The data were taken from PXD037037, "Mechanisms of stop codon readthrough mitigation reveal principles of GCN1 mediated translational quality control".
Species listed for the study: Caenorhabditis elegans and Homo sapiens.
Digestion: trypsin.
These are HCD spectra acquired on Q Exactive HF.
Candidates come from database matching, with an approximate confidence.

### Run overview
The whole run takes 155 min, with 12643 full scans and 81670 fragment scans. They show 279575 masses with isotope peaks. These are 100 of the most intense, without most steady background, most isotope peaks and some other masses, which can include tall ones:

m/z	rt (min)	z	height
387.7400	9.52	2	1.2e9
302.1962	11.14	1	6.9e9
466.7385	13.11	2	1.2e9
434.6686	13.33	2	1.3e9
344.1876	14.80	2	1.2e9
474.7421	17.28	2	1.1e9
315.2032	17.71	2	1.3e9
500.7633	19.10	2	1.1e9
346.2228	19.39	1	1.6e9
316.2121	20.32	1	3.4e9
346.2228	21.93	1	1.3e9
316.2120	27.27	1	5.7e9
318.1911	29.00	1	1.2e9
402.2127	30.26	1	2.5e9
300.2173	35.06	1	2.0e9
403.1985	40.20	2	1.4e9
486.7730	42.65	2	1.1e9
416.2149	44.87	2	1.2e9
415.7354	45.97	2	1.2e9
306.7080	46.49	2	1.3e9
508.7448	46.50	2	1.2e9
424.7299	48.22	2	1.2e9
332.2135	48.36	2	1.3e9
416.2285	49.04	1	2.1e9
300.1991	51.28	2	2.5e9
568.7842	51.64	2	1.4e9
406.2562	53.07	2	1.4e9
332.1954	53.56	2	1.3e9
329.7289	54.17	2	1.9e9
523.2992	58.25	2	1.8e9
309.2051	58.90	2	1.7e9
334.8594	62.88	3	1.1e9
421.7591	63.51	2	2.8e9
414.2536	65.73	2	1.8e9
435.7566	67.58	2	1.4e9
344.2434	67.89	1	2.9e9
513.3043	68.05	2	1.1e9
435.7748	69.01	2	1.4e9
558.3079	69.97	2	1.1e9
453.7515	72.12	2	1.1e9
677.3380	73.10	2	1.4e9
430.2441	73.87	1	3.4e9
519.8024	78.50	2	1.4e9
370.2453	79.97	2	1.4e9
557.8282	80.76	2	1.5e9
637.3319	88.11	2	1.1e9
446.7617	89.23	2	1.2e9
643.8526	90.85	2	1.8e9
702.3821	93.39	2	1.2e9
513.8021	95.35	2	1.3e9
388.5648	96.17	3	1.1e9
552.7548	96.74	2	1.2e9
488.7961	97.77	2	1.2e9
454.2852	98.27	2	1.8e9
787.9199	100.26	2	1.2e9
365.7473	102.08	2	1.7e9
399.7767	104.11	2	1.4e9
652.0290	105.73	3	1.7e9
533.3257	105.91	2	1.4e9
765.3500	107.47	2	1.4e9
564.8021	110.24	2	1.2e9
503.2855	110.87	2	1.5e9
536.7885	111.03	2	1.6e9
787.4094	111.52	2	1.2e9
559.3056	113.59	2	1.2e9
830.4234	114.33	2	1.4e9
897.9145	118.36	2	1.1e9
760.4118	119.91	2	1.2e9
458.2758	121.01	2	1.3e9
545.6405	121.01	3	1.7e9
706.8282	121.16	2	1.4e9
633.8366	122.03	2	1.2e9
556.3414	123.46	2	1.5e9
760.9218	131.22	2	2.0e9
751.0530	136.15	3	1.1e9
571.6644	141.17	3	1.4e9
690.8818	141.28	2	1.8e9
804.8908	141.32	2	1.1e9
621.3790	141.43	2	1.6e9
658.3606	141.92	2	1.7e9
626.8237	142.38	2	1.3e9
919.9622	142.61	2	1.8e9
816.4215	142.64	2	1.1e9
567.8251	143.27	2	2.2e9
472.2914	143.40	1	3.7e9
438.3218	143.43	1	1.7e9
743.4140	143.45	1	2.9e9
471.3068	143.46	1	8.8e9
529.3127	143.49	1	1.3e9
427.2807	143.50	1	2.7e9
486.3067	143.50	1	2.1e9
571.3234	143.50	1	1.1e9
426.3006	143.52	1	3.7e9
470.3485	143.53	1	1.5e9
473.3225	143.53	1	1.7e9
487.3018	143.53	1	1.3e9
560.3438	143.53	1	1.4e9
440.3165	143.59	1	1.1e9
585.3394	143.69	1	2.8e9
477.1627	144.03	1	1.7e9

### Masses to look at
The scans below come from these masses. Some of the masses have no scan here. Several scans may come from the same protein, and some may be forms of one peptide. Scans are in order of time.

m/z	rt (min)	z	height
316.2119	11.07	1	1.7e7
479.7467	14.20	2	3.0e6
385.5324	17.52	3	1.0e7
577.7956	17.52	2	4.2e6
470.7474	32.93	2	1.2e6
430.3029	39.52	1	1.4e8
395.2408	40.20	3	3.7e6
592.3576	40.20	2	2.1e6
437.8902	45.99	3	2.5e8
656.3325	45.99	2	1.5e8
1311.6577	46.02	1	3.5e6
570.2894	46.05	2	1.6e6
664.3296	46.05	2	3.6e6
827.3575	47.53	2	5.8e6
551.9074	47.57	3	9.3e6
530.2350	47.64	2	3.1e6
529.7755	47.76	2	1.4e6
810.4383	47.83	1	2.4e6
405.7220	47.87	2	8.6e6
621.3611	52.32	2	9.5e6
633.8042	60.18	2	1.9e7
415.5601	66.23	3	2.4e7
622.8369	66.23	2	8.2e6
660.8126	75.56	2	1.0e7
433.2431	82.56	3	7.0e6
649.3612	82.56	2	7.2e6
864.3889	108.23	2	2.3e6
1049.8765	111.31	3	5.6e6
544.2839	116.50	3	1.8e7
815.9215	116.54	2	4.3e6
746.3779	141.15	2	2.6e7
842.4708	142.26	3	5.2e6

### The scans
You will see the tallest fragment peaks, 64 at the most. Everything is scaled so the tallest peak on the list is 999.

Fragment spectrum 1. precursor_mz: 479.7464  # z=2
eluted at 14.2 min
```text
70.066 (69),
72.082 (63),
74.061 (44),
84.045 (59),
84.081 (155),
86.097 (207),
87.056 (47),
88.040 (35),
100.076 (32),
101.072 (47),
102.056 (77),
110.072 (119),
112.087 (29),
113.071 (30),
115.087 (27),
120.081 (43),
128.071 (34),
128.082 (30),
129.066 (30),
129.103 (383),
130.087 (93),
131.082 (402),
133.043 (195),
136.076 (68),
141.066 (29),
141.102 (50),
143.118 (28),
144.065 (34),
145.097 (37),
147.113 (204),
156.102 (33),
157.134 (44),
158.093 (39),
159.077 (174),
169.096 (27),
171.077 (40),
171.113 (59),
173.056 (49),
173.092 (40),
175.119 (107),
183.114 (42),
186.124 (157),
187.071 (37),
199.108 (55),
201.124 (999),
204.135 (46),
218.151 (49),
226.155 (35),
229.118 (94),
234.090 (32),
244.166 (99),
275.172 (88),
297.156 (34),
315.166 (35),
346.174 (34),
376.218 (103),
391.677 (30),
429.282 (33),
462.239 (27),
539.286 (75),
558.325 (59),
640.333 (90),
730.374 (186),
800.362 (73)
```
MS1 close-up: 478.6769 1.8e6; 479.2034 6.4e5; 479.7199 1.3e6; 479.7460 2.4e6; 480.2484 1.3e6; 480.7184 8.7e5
Fragment matches: y1 (147.113); y2 (244.166); y4 (429.282); y5 (558.325); y7 (730.374); b2 (229.118); y1-H2O (129.103); y1-NH3 (130.087); y2-H2O (226.155); a1 (88.040); a2 (201.124); internal EGK-H2O (297.156); internal EGK (315.166); Imm-P (70.066); Imm-E-H2O (84.045); Imm-K-NH3 (84.081); Imm-L/I (86.097); Imm-E (102.056)
Putative IDs:
1. DIGDEGKPK: 80%
2. none of these: 20%

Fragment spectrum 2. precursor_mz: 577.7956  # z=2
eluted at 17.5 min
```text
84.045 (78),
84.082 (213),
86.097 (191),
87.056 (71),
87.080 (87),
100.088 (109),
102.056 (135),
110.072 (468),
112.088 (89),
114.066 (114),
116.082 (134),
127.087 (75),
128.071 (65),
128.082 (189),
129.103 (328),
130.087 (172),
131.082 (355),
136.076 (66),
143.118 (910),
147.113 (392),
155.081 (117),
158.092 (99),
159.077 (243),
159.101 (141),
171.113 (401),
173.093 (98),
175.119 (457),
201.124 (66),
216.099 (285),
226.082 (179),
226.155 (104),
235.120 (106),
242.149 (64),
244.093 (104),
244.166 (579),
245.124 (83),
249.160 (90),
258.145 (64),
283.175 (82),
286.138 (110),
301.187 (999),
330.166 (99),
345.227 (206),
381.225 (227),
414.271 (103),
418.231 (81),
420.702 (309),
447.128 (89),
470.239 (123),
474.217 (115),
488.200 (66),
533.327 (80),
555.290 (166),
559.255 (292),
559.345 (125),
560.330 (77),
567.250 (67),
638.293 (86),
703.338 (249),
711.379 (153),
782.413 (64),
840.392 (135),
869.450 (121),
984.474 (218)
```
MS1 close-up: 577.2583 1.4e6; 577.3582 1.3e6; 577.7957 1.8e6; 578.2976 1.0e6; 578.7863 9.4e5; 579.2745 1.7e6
Fragment matches: y1 (147.113); y4 (418.231); y5 (555.290); y7 (711.379); y8 (782.413); y9 (869.450); y10 (984.474); b2 (171.113); b3 (286.138); y1-H2O (129.103); y1-NH3 (130.087); y3-NH3 (330.166); a2 (143.118); a3 (258.145); internal SAG (216.099); Imm-E-H2O (84.045); Imm-K-NH3 (84.082); Imm-E (102.056); Imm-H (110.072)
Putative IDs:
1. AVDSAGVHAAEK: 99%

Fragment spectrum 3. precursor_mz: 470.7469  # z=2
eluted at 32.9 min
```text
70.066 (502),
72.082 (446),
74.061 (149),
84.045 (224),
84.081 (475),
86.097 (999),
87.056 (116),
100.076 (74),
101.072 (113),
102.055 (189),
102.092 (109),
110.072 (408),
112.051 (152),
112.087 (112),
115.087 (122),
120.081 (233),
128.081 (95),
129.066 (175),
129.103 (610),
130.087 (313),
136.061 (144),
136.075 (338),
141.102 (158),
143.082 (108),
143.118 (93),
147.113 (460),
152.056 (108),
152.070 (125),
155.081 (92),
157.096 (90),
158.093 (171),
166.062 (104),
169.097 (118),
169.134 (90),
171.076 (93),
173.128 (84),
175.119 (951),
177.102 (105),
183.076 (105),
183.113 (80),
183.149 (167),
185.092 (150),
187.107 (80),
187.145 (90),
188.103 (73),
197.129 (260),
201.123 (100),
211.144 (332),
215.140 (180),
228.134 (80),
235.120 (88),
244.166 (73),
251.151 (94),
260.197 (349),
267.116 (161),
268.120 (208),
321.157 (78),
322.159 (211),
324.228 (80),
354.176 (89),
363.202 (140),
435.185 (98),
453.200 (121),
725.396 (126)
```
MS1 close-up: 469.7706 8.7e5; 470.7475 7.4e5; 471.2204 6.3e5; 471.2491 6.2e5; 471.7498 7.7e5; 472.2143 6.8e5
Fragment matches: nothing assigned
Putative IDs: unidentified

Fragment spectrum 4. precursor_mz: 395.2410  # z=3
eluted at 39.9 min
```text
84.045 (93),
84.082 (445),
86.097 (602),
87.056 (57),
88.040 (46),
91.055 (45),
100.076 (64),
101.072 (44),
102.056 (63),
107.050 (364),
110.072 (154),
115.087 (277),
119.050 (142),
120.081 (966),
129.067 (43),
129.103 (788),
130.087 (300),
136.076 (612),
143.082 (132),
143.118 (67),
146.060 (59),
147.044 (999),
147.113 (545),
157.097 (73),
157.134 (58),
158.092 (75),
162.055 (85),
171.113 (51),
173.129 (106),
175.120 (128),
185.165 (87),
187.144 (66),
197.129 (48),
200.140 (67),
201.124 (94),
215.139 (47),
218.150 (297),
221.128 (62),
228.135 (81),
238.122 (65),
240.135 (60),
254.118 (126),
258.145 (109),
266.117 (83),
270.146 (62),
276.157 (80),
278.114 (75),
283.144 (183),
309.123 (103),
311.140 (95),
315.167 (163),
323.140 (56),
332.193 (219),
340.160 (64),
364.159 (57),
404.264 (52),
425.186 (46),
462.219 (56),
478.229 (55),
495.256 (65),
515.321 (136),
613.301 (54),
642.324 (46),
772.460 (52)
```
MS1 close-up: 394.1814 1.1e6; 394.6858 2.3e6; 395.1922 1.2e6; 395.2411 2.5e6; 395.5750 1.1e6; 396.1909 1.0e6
Fragment matches: y1 (147.113); y5 (515.321); y7 (772.460); b2 (143.082); y1-H2O (129.103); y1-NH3 (130.087); y4-NH3++ (201.124); a2 (115.087); internal AGV (228.135); internal PAT (270.146); Imm-E-H2O (84.045); Imm-K-NH3 (84.082); Imm-L/I (86.097); Imm-E (102.056)
Putative IDs:
1. AAGVLEKPATVK: 90%

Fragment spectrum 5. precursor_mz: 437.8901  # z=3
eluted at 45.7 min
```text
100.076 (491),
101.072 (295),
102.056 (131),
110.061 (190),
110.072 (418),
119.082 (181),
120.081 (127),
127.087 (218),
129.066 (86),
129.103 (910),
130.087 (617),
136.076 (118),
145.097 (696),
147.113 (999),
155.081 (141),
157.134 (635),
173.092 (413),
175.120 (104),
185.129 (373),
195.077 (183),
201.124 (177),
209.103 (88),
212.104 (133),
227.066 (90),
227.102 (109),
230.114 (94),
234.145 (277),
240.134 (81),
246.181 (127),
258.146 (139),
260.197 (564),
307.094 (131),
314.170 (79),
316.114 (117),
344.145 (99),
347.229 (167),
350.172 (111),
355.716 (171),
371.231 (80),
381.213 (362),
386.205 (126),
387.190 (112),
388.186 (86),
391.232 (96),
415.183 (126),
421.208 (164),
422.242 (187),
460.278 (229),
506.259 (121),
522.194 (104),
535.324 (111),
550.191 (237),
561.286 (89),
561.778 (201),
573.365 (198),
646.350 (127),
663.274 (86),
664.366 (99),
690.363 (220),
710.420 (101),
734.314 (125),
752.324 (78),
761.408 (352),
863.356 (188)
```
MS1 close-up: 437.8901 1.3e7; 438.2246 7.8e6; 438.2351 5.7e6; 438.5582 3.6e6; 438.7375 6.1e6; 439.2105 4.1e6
Fragment matches: y1 (147.113); y2 (260.197); y4 (460.278); y5 (573.365); y6 (710.420); y6++ (355.716); y7++ (391.232); y9++ (506.259); b2 (173.092); y1-H2O (129.103); y1-NH3 (130.087); y3-H2O (371.231); y10-H2O++ (561.286); y10-NH3++ (561.778); b2-H2O (155.081); a2 (145.097); internal LAE (314.170); Imm-Q (101.072); Imm-E (102.056); Imm-H (110.072)
Putative IDs:
1. ATQDDAHLAELK: 99%

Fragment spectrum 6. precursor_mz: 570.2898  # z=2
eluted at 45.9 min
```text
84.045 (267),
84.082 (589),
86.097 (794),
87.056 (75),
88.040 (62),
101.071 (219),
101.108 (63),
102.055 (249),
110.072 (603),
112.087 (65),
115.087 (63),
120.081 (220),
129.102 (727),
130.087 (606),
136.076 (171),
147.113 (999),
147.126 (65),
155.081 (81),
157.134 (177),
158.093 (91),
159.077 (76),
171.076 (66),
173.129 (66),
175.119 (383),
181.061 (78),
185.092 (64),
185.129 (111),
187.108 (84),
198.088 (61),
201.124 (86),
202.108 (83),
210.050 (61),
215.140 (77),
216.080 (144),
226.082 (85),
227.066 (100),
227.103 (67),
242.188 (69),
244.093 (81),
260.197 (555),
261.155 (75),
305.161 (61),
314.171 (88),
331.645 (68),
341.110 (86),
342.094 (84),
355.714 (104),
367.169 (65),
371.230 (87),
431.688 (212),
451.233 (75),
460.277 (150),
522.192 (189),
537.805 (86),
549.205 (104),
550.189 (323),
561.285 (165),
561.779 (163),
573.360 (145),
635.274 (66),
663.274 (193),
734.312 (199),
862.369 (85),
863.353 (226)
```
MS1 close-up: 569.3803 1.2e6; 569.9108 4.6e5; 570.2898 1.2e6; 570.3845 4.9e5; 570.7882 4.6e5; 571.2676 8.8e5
Against scan 5, this peptide measures about 172.08 Da lighter. Shared peaks include that scan's y1, y2, y4, y5 and y6++.
Fragment matches: y1 (147.113); y2 (260.197); y4 (460.277); y5 (573.360); y6++ (355.714); b2 (244.093); y1-H2O (129.102); y1-NH3 (130.087); y2-H2O (242.188); y3-H2O (371.230); b2-H2O (226.082); b2-NH3 (227.066); b3-H2O (341.110); b3-NH3 (342.094); b5-H2O (549.205); b5-NH3 (550.189); b6-NH3 (663.274); b6-H2O++ (331.645); b7-NH3 (734.312); b7-H2O++ (367.169); b8-H2O (862.369); b8-NH3 (863.353); b8-H2O++ (431.688); a1 (101.071); precursor-H2O++ (561.285); precursor-NH3++ (561.779); internal LA-CO (157.134); internal LA (185.129); internal LAE (314.171); internal HLAE (451.233); Imm-E-H2O (84.045); Imm-K-NH3 (84.082); Imm-L/I (86.097); Imm-D (88.040); Imm-K (101.108); Imm-E (102.055); Imm-H (110.072)
Putative IDs:
1. QDDAHLAELK: 99%

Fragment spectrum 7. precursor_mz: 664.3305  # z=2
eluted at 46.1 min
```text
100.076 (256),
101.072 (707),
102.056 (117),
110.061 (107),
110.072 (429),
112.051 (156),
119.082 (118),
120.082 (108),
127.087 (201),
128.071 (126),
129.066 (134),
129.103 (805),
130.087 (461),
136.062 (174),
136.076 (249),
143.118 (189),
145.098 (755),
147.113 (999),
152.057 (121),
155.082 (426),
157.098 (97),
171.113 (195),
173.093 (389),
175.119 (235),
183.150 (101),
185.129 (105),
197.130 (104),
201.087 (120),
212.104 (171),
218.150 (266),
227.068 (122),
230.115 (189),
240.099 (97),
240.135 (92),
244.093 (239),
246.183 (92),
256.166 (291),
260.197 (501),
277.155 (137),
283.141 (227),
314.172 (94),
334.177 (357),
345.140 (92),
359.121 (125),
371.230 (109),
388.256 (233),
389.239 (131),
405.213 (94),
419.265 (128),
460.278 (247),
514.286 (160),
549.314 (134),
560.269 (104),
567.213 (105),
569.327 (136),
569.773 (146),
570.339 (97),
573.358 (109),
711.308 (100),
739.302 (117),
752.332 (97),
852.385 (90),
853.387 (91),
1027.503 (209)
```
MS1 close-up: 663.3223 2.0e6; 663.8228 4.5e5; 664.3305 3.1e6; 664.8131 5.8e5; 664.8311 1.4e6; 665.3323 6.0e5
Against scan 5, this peptide measures about 16.00 Da heavier. Shared peaks include that scan's b2, y1, y2, y4 and y5.
Fragment matches: y1 (147.113); y2 (260.197); y3 (389.239); y4 (460.278); y5 (573.358); y9 (1027.503); b2 (173.093); y1-H2O (129.103); y1-NH3 (130.087); y3-H2O (371.230); y10-NH3++ (569.773); b2-H2O (155.082); b3-H2O (283.141); a2 (145.098); internal LAE (314.172); internal TQD (345.140); internal QDD (359.121); Imm-Q (101.072); Imm-E (102.056); Imm-H (110.072)
Putative IDs:
1. ATQDDAH(+15.99)LAELK: 70%
2. none of these: 30%

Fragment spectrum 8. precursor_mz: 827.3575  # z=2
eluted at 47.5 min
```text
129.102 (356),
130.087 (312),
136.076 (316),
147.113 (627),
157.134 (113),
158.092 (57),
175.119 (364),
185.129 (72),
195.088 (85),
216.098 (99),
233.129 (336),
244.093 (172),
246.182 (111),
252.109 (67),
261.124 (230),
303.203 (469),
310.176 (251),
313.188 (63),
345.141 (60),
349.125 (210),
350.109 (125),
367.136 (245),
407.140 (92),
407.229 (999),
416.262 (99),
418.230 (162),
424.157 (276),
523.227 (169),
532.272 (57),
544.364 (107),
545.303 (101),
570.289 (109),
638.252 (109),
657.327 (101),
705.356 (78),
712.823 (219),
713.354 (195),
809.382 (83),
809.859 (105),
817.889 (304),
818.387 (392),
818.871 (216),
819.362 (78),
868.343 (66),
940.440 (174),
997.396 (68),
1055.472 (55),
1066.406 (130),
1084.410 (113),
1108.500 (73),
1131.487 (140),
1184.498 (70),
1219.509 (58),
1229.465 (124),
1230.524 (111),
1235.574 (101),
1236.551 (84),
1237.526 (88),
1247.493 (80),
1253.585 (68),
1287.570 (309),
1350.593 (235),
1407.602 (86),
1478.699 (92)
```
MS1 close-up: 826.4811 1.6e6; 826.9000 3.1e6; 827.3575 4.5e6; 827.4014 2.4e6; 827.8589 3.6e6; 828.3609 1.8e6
Fragment matches: y1 (147.113); y2 (310.176); y3 (407.229); y4 (570.289); y5 (657.327); y9 (1131.487); y11 (1287.570); y12++ (712.823); b3 (367.136); b4 (424.157); b5 (523.227); b6 (638.252); b8 (868.343); b9 (997.396); b10 (1084.410); b11 (1247.493); y1-H2O (129.102); y1-NH3 (130.087); y12-NH3 (1407.602); b3-H2O (349.125); b3-NH3 (350.109); b10-H2O (1066.406); b11-H2O (1229.465); internal HG (195.088); internal YP-CO (233.129); internal NH (252.109); internal YP (261.124); Imm-Y (136.076)
Putative IDs:
1. DNHGVDTEESYPYK: 99%

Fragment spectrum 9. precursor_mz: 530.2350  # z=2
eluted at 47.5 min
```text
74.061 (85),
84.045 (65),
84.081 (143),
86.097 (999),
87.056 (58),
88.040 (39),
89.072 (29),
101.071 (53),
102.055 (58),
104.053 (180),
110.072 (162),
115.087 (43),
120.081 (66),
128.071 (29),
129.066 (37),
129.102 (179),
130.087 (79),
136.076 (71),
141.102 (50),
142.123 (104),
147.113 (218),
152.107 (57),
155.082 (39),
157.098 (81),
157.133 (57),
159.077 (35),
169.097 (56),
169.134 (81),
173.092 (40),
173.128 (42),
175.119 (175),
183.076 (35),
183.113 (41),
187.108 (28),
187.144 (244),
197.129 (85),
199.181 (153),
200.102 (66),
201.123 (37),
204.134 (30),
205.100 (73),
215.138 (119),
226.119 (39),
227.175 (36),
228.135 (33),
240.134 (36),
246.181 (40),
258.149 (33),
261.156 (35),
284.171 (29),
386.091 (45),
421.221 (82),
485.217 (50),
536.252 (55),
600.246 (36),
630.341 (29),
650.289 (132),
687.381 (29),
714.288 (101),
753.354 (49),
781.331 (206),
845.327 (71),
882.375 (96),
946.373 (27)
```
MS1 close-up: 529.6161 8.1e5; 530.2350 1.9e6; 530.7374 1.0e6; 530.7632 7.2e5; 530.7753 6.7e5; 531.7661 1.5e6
Fragment matches: y1 (175.119); y3 (485.217); y4 (600.246); y5 (714.288); y6 (845.327); y7 (946.373); b2 (215.138); y3-CH4SO (421.221); y5-CH4SO (650.289); y6-CH4SO (781.331); y7-CH4SO (882.375); b2-H2O (197.129); a2 (187.144); Imm-T (74.061); Imm-L/I (86.097); Imm-N (87.056); Imm-D (88.040); Imm-M (104.053); Imm-Y (136.076)
Putative IDs:
1. LTMNDYM(+15.99)R: 99%

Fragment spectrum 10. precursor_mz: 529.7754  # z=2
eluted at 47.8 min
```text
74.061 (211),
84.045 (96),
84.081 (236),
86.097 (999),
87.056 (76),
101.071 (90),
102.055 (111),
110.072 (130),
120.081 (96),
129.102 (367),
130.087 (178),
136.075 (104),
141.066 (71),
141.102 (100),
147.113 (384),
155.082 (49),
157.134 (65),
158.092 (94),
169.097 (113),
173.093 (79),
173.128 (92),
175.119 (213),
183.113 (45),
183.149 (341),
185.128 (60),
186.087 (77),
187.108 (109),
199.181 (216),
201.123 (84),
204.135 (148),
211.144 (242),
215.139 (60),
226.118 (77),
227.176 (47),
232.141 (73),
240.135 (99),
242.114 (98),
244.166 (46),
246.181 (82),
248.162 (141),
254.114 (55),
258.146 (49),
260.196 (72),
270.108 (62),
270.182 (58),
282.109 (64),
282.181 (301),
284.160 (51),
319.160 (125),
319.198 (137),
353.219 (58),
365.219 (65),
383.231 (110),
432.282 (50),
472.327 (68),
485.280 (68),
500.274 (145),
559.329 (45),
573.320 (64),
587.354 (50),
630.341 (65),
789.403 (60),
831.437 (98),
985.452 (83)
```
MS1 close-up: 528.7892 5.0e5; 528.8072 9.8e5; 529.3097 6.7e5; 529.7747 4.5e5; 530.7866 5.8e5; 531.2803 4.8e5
Fragment matches: y1 (175.119); y2 (232.141); y5 (573.320); y6 (630.341); b2 (201.123); y1-NH3 (158.092); b2-H2O (183.113); a2 (173.128); Imm-L/I (86.097); Imm-N (87.056)
Putative IDs:
1. LSNNGPMLGR: 99%

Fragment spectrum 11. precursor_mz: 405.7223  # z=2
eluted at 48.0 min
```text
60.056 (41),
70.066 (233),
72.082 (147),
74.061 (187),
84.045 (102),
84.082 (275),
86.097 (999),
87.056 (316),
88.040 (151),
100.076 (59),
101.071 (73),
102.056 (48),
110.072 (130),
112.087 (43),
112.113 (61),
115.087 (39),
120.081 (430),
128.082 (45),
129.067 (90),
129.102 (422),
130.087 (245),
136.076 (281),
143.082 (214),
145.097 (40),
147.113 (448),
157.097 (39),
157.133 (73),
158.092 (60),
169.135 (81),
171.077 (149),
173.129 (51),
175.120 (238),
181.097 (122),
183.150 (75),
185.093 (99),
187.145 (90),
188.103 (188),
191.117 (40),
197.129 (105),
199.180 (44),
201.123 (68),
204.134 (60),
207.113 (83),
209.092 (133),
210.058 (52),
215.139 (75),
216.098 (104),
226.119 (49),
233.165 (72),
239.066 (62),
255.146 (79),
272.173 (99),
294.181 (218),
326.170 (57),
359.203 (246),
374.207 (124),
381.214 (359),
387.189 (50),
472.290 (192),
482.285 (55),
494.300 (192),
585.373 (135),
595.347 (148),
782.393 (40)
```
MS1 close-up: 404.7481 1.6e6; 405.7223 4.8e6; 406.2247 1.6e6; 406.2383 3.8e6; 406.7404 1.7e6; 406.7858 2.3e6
Fragment matches: y1 (147.113); y2 (294.181); y3 (381.214); y4 (494.300); y5 (595.347); b2 (216.098); y1-H2O (129.102); y1-NH3 (130.087); a1 (87.056); a2 (188.103); Imm-T (74.061); Imm-K-NH3 (84.082); Imm-L/I (86.097); Imm-F (120.081)
Putative IDs:
1. NTTLSFK: 98%

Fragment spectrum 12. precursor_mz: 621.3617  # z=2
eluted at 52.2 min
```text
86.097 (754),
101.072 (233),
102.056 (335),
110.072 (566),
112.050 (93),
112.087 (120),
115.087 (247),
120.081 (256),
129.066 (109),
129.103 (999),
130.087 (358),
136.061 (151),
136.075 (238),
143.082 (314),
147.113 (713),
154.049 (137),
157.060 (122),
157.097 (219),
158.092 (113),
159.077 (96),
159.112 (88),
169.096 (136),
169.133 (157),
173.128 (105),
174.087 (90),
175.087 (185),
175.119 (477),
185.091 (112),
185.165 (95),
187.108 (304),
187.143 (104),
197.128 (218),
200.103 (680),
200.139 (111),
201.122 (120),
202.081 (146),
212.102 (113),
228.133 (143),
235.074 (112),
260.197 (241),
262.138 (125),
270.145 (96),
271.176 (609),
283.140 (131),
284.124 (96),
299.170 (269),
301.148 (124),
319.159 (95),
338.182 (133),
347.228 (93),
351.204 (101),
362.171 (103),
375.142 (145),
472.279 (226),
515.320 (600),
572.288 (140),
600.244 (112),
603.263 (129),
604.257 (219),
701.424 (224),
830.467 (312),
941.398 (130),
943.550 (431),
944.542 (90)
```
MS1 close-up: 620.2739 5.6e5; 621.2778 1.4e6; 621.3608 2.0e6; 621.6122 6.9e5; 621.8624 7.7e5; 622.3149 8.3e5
Relative to scan 4, this peptide measures about 58.01 Da heavier. The peaks in common include scan 4's b2, y1 and y5. Moved by the same mass: that scan's y7 to 830.467.
Fragment matches: y1 (147.113); y3 (347.228); y5 (515.320); y6 (701.424); y7 (830.467); y8 (943.550); y8++ (472.279); b2 (143.082); b3 (200.103); b4 (299.170); y1-H2O (129.103); y1-NH3 (130.087); a2 (115.087); a4 (271.176); internal AGV (228.133); internal PAT (270.145); Imm-L/I (86.097); Imm-E (102.056)
Putative IDs:
1. AAGVLEK(+58.01)PATVK: 75%
2. none of these: 25%

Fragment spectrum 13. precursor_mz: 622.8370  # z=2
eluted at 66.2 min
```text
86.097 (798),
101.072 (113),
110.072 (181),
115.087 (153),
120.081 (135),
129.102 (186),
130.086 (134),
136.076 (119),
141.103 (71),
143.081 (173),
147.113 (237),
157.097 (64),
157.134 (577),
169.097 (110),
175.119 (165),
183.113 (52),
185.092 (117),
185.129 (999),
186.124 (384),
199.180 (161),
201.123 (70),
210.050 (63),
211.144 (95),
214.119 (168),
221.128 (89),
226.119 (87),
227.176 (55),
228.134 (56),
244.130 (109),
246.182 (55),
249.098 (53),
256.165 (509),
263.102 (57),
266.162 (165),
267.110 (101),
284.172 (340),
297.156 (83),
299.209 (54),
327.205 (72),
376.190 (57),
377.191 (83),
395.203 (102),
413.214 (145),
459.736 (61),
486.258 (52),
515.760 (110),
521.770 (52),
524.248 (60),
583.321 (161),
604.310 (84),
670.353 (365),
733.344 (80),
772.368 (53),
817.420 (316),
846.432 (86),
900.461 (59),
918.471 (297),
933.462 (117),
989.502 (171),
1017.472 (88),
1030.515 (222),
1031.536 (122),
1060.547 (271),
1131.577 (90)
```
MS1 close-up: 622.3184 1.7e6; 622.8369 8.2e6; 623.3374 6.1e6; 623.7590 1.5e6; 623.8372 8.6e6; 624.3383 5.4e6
Fragment matches: y1 (147.113); y2 (284.172); y3 (413.214); y5 (583.321); y6 (670.353); y7 (817.420); y8 (918.471); y8++ (459.736); y9 (989.502); y10 (1060.547); y11 (1131.577); b2 (185.129); b3 (256.165); b4 (327.205); y1-H2O (129.102); y1-NH3 (130.086); y2-H2O (266.162); y3-H2O (395.203); y8-H2O (900.461); y10-H2O++ (521.770); a2 (157.134); a4 (299.209); internal AA-CO (115.087); internal AA (143.081); internal AAA (214.119); internal AAT-H2O (226.119); internal AAT (244.130); internal EH-H2O (249.098); internal EH (267.110); Imm-L/I (86.097); Imm-H (110.072); Imm-F (120.081)
Putative IDs:
1. LAAATFSGIEHK: 99%

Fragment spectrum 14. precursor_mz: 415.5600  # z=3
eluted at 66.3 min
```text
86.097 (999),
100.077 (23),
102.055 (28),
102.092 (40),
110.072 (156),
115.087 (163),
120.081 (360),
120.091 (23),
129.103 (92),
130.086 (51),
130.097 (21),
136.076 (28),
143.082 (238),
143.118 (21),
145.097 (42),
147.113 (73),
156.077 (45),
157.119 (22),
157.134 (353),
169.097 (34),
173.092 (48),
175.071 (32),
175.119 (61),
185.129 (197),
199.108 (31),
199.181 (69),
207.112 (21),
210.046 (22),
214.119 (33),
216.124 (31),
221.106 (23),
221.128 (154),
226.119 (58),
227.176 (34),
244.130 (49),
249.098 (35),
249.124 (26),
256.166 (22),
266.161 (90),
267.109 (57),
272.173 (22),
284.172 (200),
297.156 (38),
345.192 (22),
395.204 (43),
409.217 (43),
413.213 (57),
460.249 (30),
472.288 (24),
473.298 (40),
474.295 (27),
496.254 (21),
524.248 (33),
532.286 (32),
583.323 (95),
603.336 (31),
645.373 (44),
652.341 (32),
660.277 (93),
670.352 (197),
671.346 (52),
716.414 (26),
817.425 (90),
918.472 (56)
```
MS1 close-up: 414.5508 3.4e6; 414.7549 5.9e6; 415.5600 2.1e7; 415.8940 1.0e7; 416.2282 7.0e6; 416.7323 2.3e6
Same neutral mass as scan 13, at another charge and at about the same time. Shared peaks include scan 13's b3, y1, y2, y3, y5, y6, y7 and y8.
Fragment matches: y1 (147.113); y2 (284.172); y3 (413.213); y3++ (207.112); y5 (583.323); y6 (670.352); y7 (817.425); y7++ (409.217); y8 (918.472); b2 (185.129); b3 (256.166); y1-H2O (129.103); y1-NH3 (130.086); y2-H2O (266.161); y3-H2O (395.204); y6-H2O (652.341); a2 (157.134); internal AA-CO (115.087); internal AA (143.082); internal AT-CO (145.097); internal AT (173.092); internal AAA (214.119); internal TF-CO (221.128); internal AAT-H2O (226.119); internal AAT (244.130); internal EH-H2O (249.098); internal TF (249.124); internal EH (267.109); Imm-L/I (86.097); Imm-E (102.055); Imm-H (110.072); Imm-F (120.081)
Putative IDs:
1. LAAATFSGIEHK: 99%

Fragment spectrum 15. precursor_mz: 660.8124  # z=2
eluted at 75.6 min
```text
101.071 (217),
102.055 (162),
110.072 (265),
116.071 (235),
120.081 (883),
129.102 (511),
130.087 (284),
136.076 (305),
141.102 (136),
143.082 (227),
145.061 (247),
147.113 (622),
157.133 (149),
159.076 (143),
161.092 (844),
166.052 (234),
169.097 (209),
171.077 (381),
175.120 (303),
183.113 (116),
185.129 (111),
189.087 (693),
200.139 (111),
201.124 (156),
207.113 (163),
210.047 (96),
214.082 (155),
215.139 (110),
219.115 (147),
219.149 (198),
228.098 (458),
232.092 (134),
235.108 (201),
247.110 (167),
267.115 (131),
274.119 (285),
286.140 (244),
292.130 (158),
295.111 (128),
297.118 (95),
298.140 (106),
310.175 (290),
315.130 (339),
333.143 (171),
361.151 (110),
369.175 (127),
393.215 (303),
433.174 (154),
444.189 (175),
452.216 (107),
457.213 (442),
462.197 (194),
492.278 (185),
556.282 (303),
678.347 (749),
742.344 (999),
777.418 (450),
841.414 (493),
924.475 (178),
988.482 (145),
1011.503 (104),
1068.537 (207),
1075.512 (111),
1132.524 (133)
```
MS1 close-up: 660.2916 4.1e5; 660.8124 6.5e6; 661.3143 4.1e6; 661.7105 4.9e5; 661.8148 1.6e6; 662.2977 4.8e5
Fragment matches: y1 (147.113); y2 (310.175); y3 (457.213); y4 (556.282); y6 (742.344); y7 (841.414); y8 (988.482); y9 (1075.512); b2 (189.087); b4 (333.143); y1-H2O (129.102); y1-NH3 (130.087); y3-CH4SO (393.215); y6-CH4SO (678.347); y7-CH4SO (777.418); y10-CH4SO (1068.537); b2-H2O (171.077); b3-H2O (228.098); b4-H2O (315.130); b5-H2O (462.197); a2 (161.092); internal SG (145.061); internal SF-CO (207.113); internal SGS-H2O (214.082); internal VM(+15.99)-CO (219.115); internal SGS (232.092); internal SF (235.108); internal VM(+15.99) (247.110); internal GSF-H2O (274.119); internal VGE (286.140); internal GSF (292.130); internal GEVM(+15.99) (433.174); Imm-E (102.055); Imm-F (120.081); Imm-Y (136.076)
Putative IDs:
1. TSGSFVGEVM(+15.99)YK: 99%

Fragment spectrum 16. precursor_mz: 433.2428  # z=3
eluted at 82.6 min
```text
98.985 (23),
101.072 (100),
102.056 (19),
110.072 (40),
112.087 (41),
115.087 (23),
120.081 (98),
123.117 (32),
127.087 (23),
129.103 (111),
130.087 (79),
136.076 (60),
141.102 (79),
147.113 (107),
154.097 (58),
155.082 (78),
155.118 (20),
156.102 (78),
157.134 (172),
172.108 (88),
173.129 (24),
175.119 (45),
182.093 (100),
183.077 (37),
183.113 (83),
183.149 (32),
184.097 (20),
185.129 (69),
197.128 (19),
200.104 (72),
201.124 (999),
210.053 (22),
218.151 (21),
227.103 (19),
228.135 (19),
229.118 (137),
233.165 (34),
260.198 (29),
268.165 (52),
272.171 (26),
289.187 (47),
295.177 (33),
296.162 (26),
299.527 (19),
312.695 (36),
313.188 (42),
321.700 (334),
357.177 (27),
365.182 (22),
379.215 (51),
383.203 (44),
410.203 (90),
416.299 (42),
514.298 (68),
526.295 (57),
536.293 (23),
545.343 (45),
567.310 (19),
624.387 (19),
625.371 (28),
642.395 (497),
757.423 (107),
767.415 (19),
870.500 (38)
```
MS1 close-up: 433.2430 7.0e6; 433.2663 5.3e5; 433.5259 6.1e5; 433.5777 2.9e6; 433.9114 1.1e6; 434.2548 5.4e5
Fragment matches: y1 (147.113); y2 (260.198); y3 (416.299); y4 (545.343); y5 (642.395); y5++ (321.700); y6 (757.423); y6++ (379.215); y7 (870.500); b2 (229.118); b3 (357.177); y1-H2O (129.103); y1-NH3 (130.087); y5-H2O (624.387); y5-NH3 (625.371); y5-H2O++ (312.695); y5-NH3++ (313.188); y9-H2O++ (526.295); b4-H2O (410.203); a2 (201.124); internal AI-CO (157.134); internal QA-CO (172.108); internal AI (185.129); internal QA (200.104); internal PE (227.103); internal PER (383.203); Imm-Q (101.072); Imm-E (102.056); Imm-R-NH3 (112.087)
Putative IDs:
1. DIQAIDPERLK: 99%

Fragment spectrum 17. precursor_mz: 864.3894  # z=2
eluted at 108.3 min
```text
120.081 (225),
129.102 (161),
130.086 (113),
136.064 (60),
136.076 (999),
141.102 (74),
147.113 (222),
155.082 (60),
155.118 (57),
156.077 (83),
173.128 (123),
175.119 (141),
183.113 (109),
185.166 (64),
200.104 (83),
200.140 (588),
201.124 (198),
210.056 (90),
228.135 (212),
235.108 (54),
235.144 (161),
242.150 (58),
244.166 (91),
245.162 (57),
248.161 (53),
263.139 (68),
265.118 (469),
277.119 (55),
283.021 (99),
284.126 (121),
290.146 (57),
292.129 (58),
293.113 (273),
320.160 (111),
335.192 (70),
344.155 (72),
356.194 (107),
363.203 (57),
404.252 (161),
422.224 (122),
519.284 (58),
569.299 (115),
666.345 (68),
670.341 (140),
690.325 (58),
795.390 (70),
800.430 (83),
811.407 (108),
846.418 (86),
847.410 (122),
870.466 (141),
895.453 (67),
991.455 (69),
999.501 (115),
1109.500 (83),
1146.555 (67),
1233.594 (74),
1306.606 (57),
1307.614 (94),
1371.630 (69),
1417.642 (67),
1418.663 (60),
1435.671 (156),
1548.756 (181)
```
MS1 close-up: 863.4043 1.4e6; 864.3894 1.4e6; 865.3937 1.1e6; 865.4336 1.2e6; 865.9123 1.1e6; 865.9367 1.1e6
Fragment matches: y1 (147.113); y2 (248.161); y3 (335.192); y4 (422.224); y5 (569.299); y6 (670.341); y8 (870.466); y9 (999.501); y11 (1233.594); y13 (1435.671); b2 (293.113); y1-H2O (129.102); y1-NH3 (130.086); y13-H2O (1417.642); a2 (265.118); internal SI-CO (173.128); internal SI-H2O (183.113); internal SI (201.124); internal SF (235.108); internal FE (277.119); Imm-F (120.081); Imm-Y (136.076)
Putative IDs:
1. YESDSFESITFSSTK: 99%
Likely co-fragmented peptide: NIQAEEM(+15.99)VEFDSGIK (2+), giving b2 (228.135); b3 (356.194); y4 (404.252); y6 (666.345); y7 (795.390)

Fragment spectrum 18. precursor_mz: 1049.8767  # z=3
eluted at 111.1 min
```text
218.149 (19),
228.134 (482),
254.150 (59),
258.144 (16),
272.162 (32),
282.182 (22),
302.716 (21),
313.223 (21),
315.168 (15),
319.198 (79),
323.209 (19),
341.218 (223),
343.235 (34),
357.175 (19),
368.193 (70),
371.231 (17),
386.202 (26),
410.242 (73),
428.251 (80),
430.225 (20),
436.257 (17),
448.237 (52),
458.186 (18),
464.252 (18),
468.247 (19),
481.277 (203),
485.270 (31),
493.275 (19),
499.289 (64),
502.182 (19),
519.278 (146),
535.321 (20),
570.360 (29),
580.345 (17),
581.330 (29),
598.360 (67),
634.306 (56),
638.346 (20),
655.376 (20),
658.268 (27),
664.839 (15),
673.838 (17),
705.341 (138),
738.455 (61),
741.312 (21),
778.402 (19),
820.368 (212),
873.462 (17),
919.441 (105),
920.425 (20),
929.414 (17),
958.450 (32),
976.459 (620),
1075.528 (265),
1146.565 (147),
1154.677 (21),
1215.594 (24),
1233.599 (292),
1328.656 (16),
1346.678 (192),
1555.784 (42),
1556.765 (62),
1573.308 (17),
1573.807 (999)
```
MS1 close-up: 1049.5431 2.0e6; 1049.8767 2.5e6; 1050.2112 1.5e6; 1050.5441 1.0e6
Fragment matches: nothing assigned
Putative IDs: unidentified

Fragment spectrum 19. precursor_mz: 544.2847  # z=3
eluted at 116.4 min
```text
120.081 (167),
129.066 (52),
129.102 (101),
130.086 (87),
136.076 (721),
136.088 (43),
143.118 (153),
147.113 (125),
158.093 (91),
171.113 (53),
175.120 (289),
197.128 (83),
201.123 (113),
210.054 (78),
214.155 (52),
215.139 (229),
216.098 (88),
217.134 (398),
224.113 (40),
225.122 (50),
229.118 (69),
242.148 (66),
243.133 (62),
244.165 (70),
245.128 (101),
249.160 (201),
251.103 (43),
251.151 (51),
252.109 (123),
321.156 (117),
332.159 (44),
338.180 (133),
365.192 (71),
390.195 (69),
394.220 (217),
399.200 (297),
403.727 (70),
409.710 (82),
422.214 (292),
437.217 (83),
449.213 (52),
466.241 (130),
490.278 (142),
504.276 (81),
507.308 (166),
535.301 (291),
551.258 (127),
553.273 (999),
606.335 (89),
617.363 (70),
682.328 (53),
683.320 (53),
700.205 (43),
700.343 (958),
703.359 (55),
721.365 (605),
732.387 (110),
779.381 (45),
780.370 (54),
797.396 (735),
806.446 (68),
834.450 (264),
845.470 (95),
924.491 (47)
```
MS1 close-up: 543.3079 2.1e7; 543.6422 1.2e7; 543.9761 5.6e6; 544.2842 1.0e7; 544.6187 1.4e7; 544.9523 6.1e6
Fragment matches: y1 (175.120); y2 (338.180); y3 (466.241); y4 (553.273); y5 (700.343); y6 (797.396); y6++ (399.200); b2 (171.113); b4 (422.214); b5 (535.301); b6 (606.335); b7 (721.365); b8 (834.450); y1-NH3 (158.093); y2-NH3 (321.156); y3-NH3 (449.213); y5-H2O (682.328); y5-NH3 (683.320); y6-H2O (779.381); y6-NH3 (780.370); y6-H2O++ (390.195); b7-H2O (703.359); a2 (143.118); a4 (394.220); a5 (507.308); internal DL-CO (201.123); internal SQ (216.098); internal PF-CO (217.134); internal NH-CO (224.113); internal DL (229.118); internal PF (245.128); internal HI (251.151); internal NH (252.109); internal PFS (332.159); internal LNH (365.192); internal HIAD (437.217); Imm-F (120.081); Imm-Y (136.076)
Putative IDs:
1. GLNHIADLPFSQYR: 99%

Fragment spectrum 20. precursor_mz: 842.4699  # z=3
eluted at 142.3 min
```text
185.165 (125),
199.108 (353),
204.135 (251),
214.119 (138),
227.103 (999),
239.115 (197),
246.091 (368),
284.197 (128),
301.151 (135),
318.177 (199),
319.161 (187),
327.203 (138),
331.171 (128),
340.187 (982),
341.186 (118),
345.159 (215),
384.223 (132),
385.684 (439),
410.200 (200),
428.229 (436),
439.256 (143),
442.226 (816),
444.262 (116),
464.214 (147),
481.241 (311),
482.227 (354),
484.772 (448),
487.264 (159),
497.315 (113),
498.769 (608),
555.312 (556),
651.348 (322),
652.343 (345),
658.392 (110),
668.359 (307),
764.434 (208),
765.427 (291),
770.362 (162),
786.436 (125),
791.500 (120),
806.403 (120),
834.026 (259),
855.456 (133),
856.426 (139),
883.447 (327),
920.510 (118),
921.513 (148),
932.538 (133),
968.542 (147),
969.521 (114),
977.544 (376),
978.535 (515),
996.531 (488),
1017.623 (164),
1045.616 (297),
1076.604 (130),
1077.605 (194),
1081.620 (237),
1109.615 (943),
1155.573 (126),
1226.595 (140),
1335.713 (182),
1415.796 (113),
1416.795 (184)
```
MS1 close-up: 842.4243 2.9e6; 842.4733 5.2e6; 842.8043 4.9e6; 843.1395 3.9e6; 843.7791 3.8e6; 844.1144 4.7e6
Fragment matches: y2 (204.135); y3 (318.177); y4 (481.241); y6 (651.348); y7 (764.434); y10 (977.544); y11 (1076.604); y14 (1415.796); b2 (239.115); b6 (770.362); b6++ (385.684); b7 (883.447); b7++ (442.226); b8 (996.531); b8++ (498.769); b9 (1109.615); b9++ (555.312); b11 (1335.713); b11++ (668.359); y3-NH3 (301.151); y4-NH3 (464.214); b8-CH4SO (932.538); b9-CH4SO (1045.616); b13-H2O++ (765.427); a7 (855.456); a8 (968.542); a9 (1081.620); internal PE-CO (199.108); internal VGG (214.119); internal PE (227.103); internal IGI (284.197); internal LVGG (327.203); internal LPE (340.187); internal PELV (439.256); y11 isotope (1077.605); y14 isotope (1416.795)
Putative IDs:
1. THLRDM(+15.99)IILPELVGGVIGIYNGK selected as M+1: 75%
2. none of these: 25%

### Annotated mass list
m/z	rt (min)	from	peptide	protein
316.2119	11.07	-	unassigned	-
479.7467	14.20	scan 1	DIGDEGKPK (uncertain)	ppm-1.G, if the peptide is right
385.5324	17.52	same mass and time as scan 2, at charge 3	AVDSAGVHAAEK	Small-subunit processome (P91280)
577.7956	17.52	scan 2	AVDSAGVHAAEK	Small-subunit processome (P91280)
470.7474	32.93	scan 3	unassigned	-
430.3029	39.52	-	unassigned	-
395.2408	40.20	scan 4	AAGVLEKPATVK	rps-15
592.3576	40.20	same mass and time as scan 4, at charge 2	AAGVLEKPATVK	rps-15
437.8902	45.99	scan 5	ATQDDAHLAELK	rps-15
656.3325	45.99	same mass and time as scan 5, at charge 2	ATQDDAHLAELK	rps-15
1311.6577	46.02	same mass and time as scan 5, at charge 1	ATQDDAHLAELK	rps-15
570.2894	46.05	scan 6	QDDAHLAELK	rps-15
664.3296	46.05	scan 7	ATQDDAH(+15.99)LAELK (uncertain)	rps-15, if the peptide is right
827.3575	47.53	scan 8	DNHGVDTEESYPYK	cpl-1
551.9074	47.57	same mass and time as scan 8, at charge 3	DNHGVDTEESYPYK	cpl-1
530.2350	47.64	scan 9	LTMNDYM(+15.99)R	K02F3.2
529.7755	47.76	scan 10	LSNNGPMLGR	acs-13
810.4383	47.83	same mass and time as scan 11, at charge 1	NTTLSFK	lbp-6
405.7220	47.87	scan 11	NTTLSFK	lbp-6
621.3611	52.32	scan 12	AAGVLEK(+58.01)PATVK (uncertain)	rps-15, if the peptide is right
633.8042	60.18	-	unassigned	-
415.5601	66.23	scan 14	LAAATFSGIEHK	K02F3.2
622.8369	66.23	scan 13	LAAATFSGIEHK	K02F3.2
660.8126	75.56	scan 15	TSGSFVGEVM(+15.99)YK	K02F3.2
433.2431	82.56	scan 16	DIQAIDPERLK	K02F3.2
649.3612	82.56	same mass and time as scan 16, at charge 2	DIQAIDPERLK	K02F3.2
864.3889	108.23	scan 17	YESDSFESITFSSTK	BgtE (Q9XWG8)
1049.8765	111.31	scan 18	unassigned	-
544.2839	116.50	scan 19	GLNHIADLPFSQYR	cpl-1
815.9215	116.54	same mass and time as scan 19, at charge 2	GLNHIADLPFSQYR	cpl-1
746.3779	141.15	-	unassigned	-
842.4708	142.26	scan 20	THLRDM(+15.99)IILPELVGGVIGIYNGK selected as M+1 (uncertain)	rps-15, if the peptide is right

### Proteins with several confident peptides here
- Scans 4, 5 and 6: 3 peptides of Small ribosomal subunit protein uS19 (rps-15, Q9XVP0). These scans cover residues 2-13 and 72-83 of its 151 residues. Scans 7, 12 and 20 may belong here too.
- Scans 8 and 19: 2 peptides of Cathepsin L-like (cpl-1, O45734). These scans cover residues 79-92 and 198-211 of its 337 residues.
- Scans 9, 13, 14, 15 and 16: 4 peptides of Probable calcium-binding mitochondrial carrier K02F3.2 (K02F3.2, Q21153). These scans cover residues 339-349, 411-422, 459-466 and 693-704 of its 716 residues.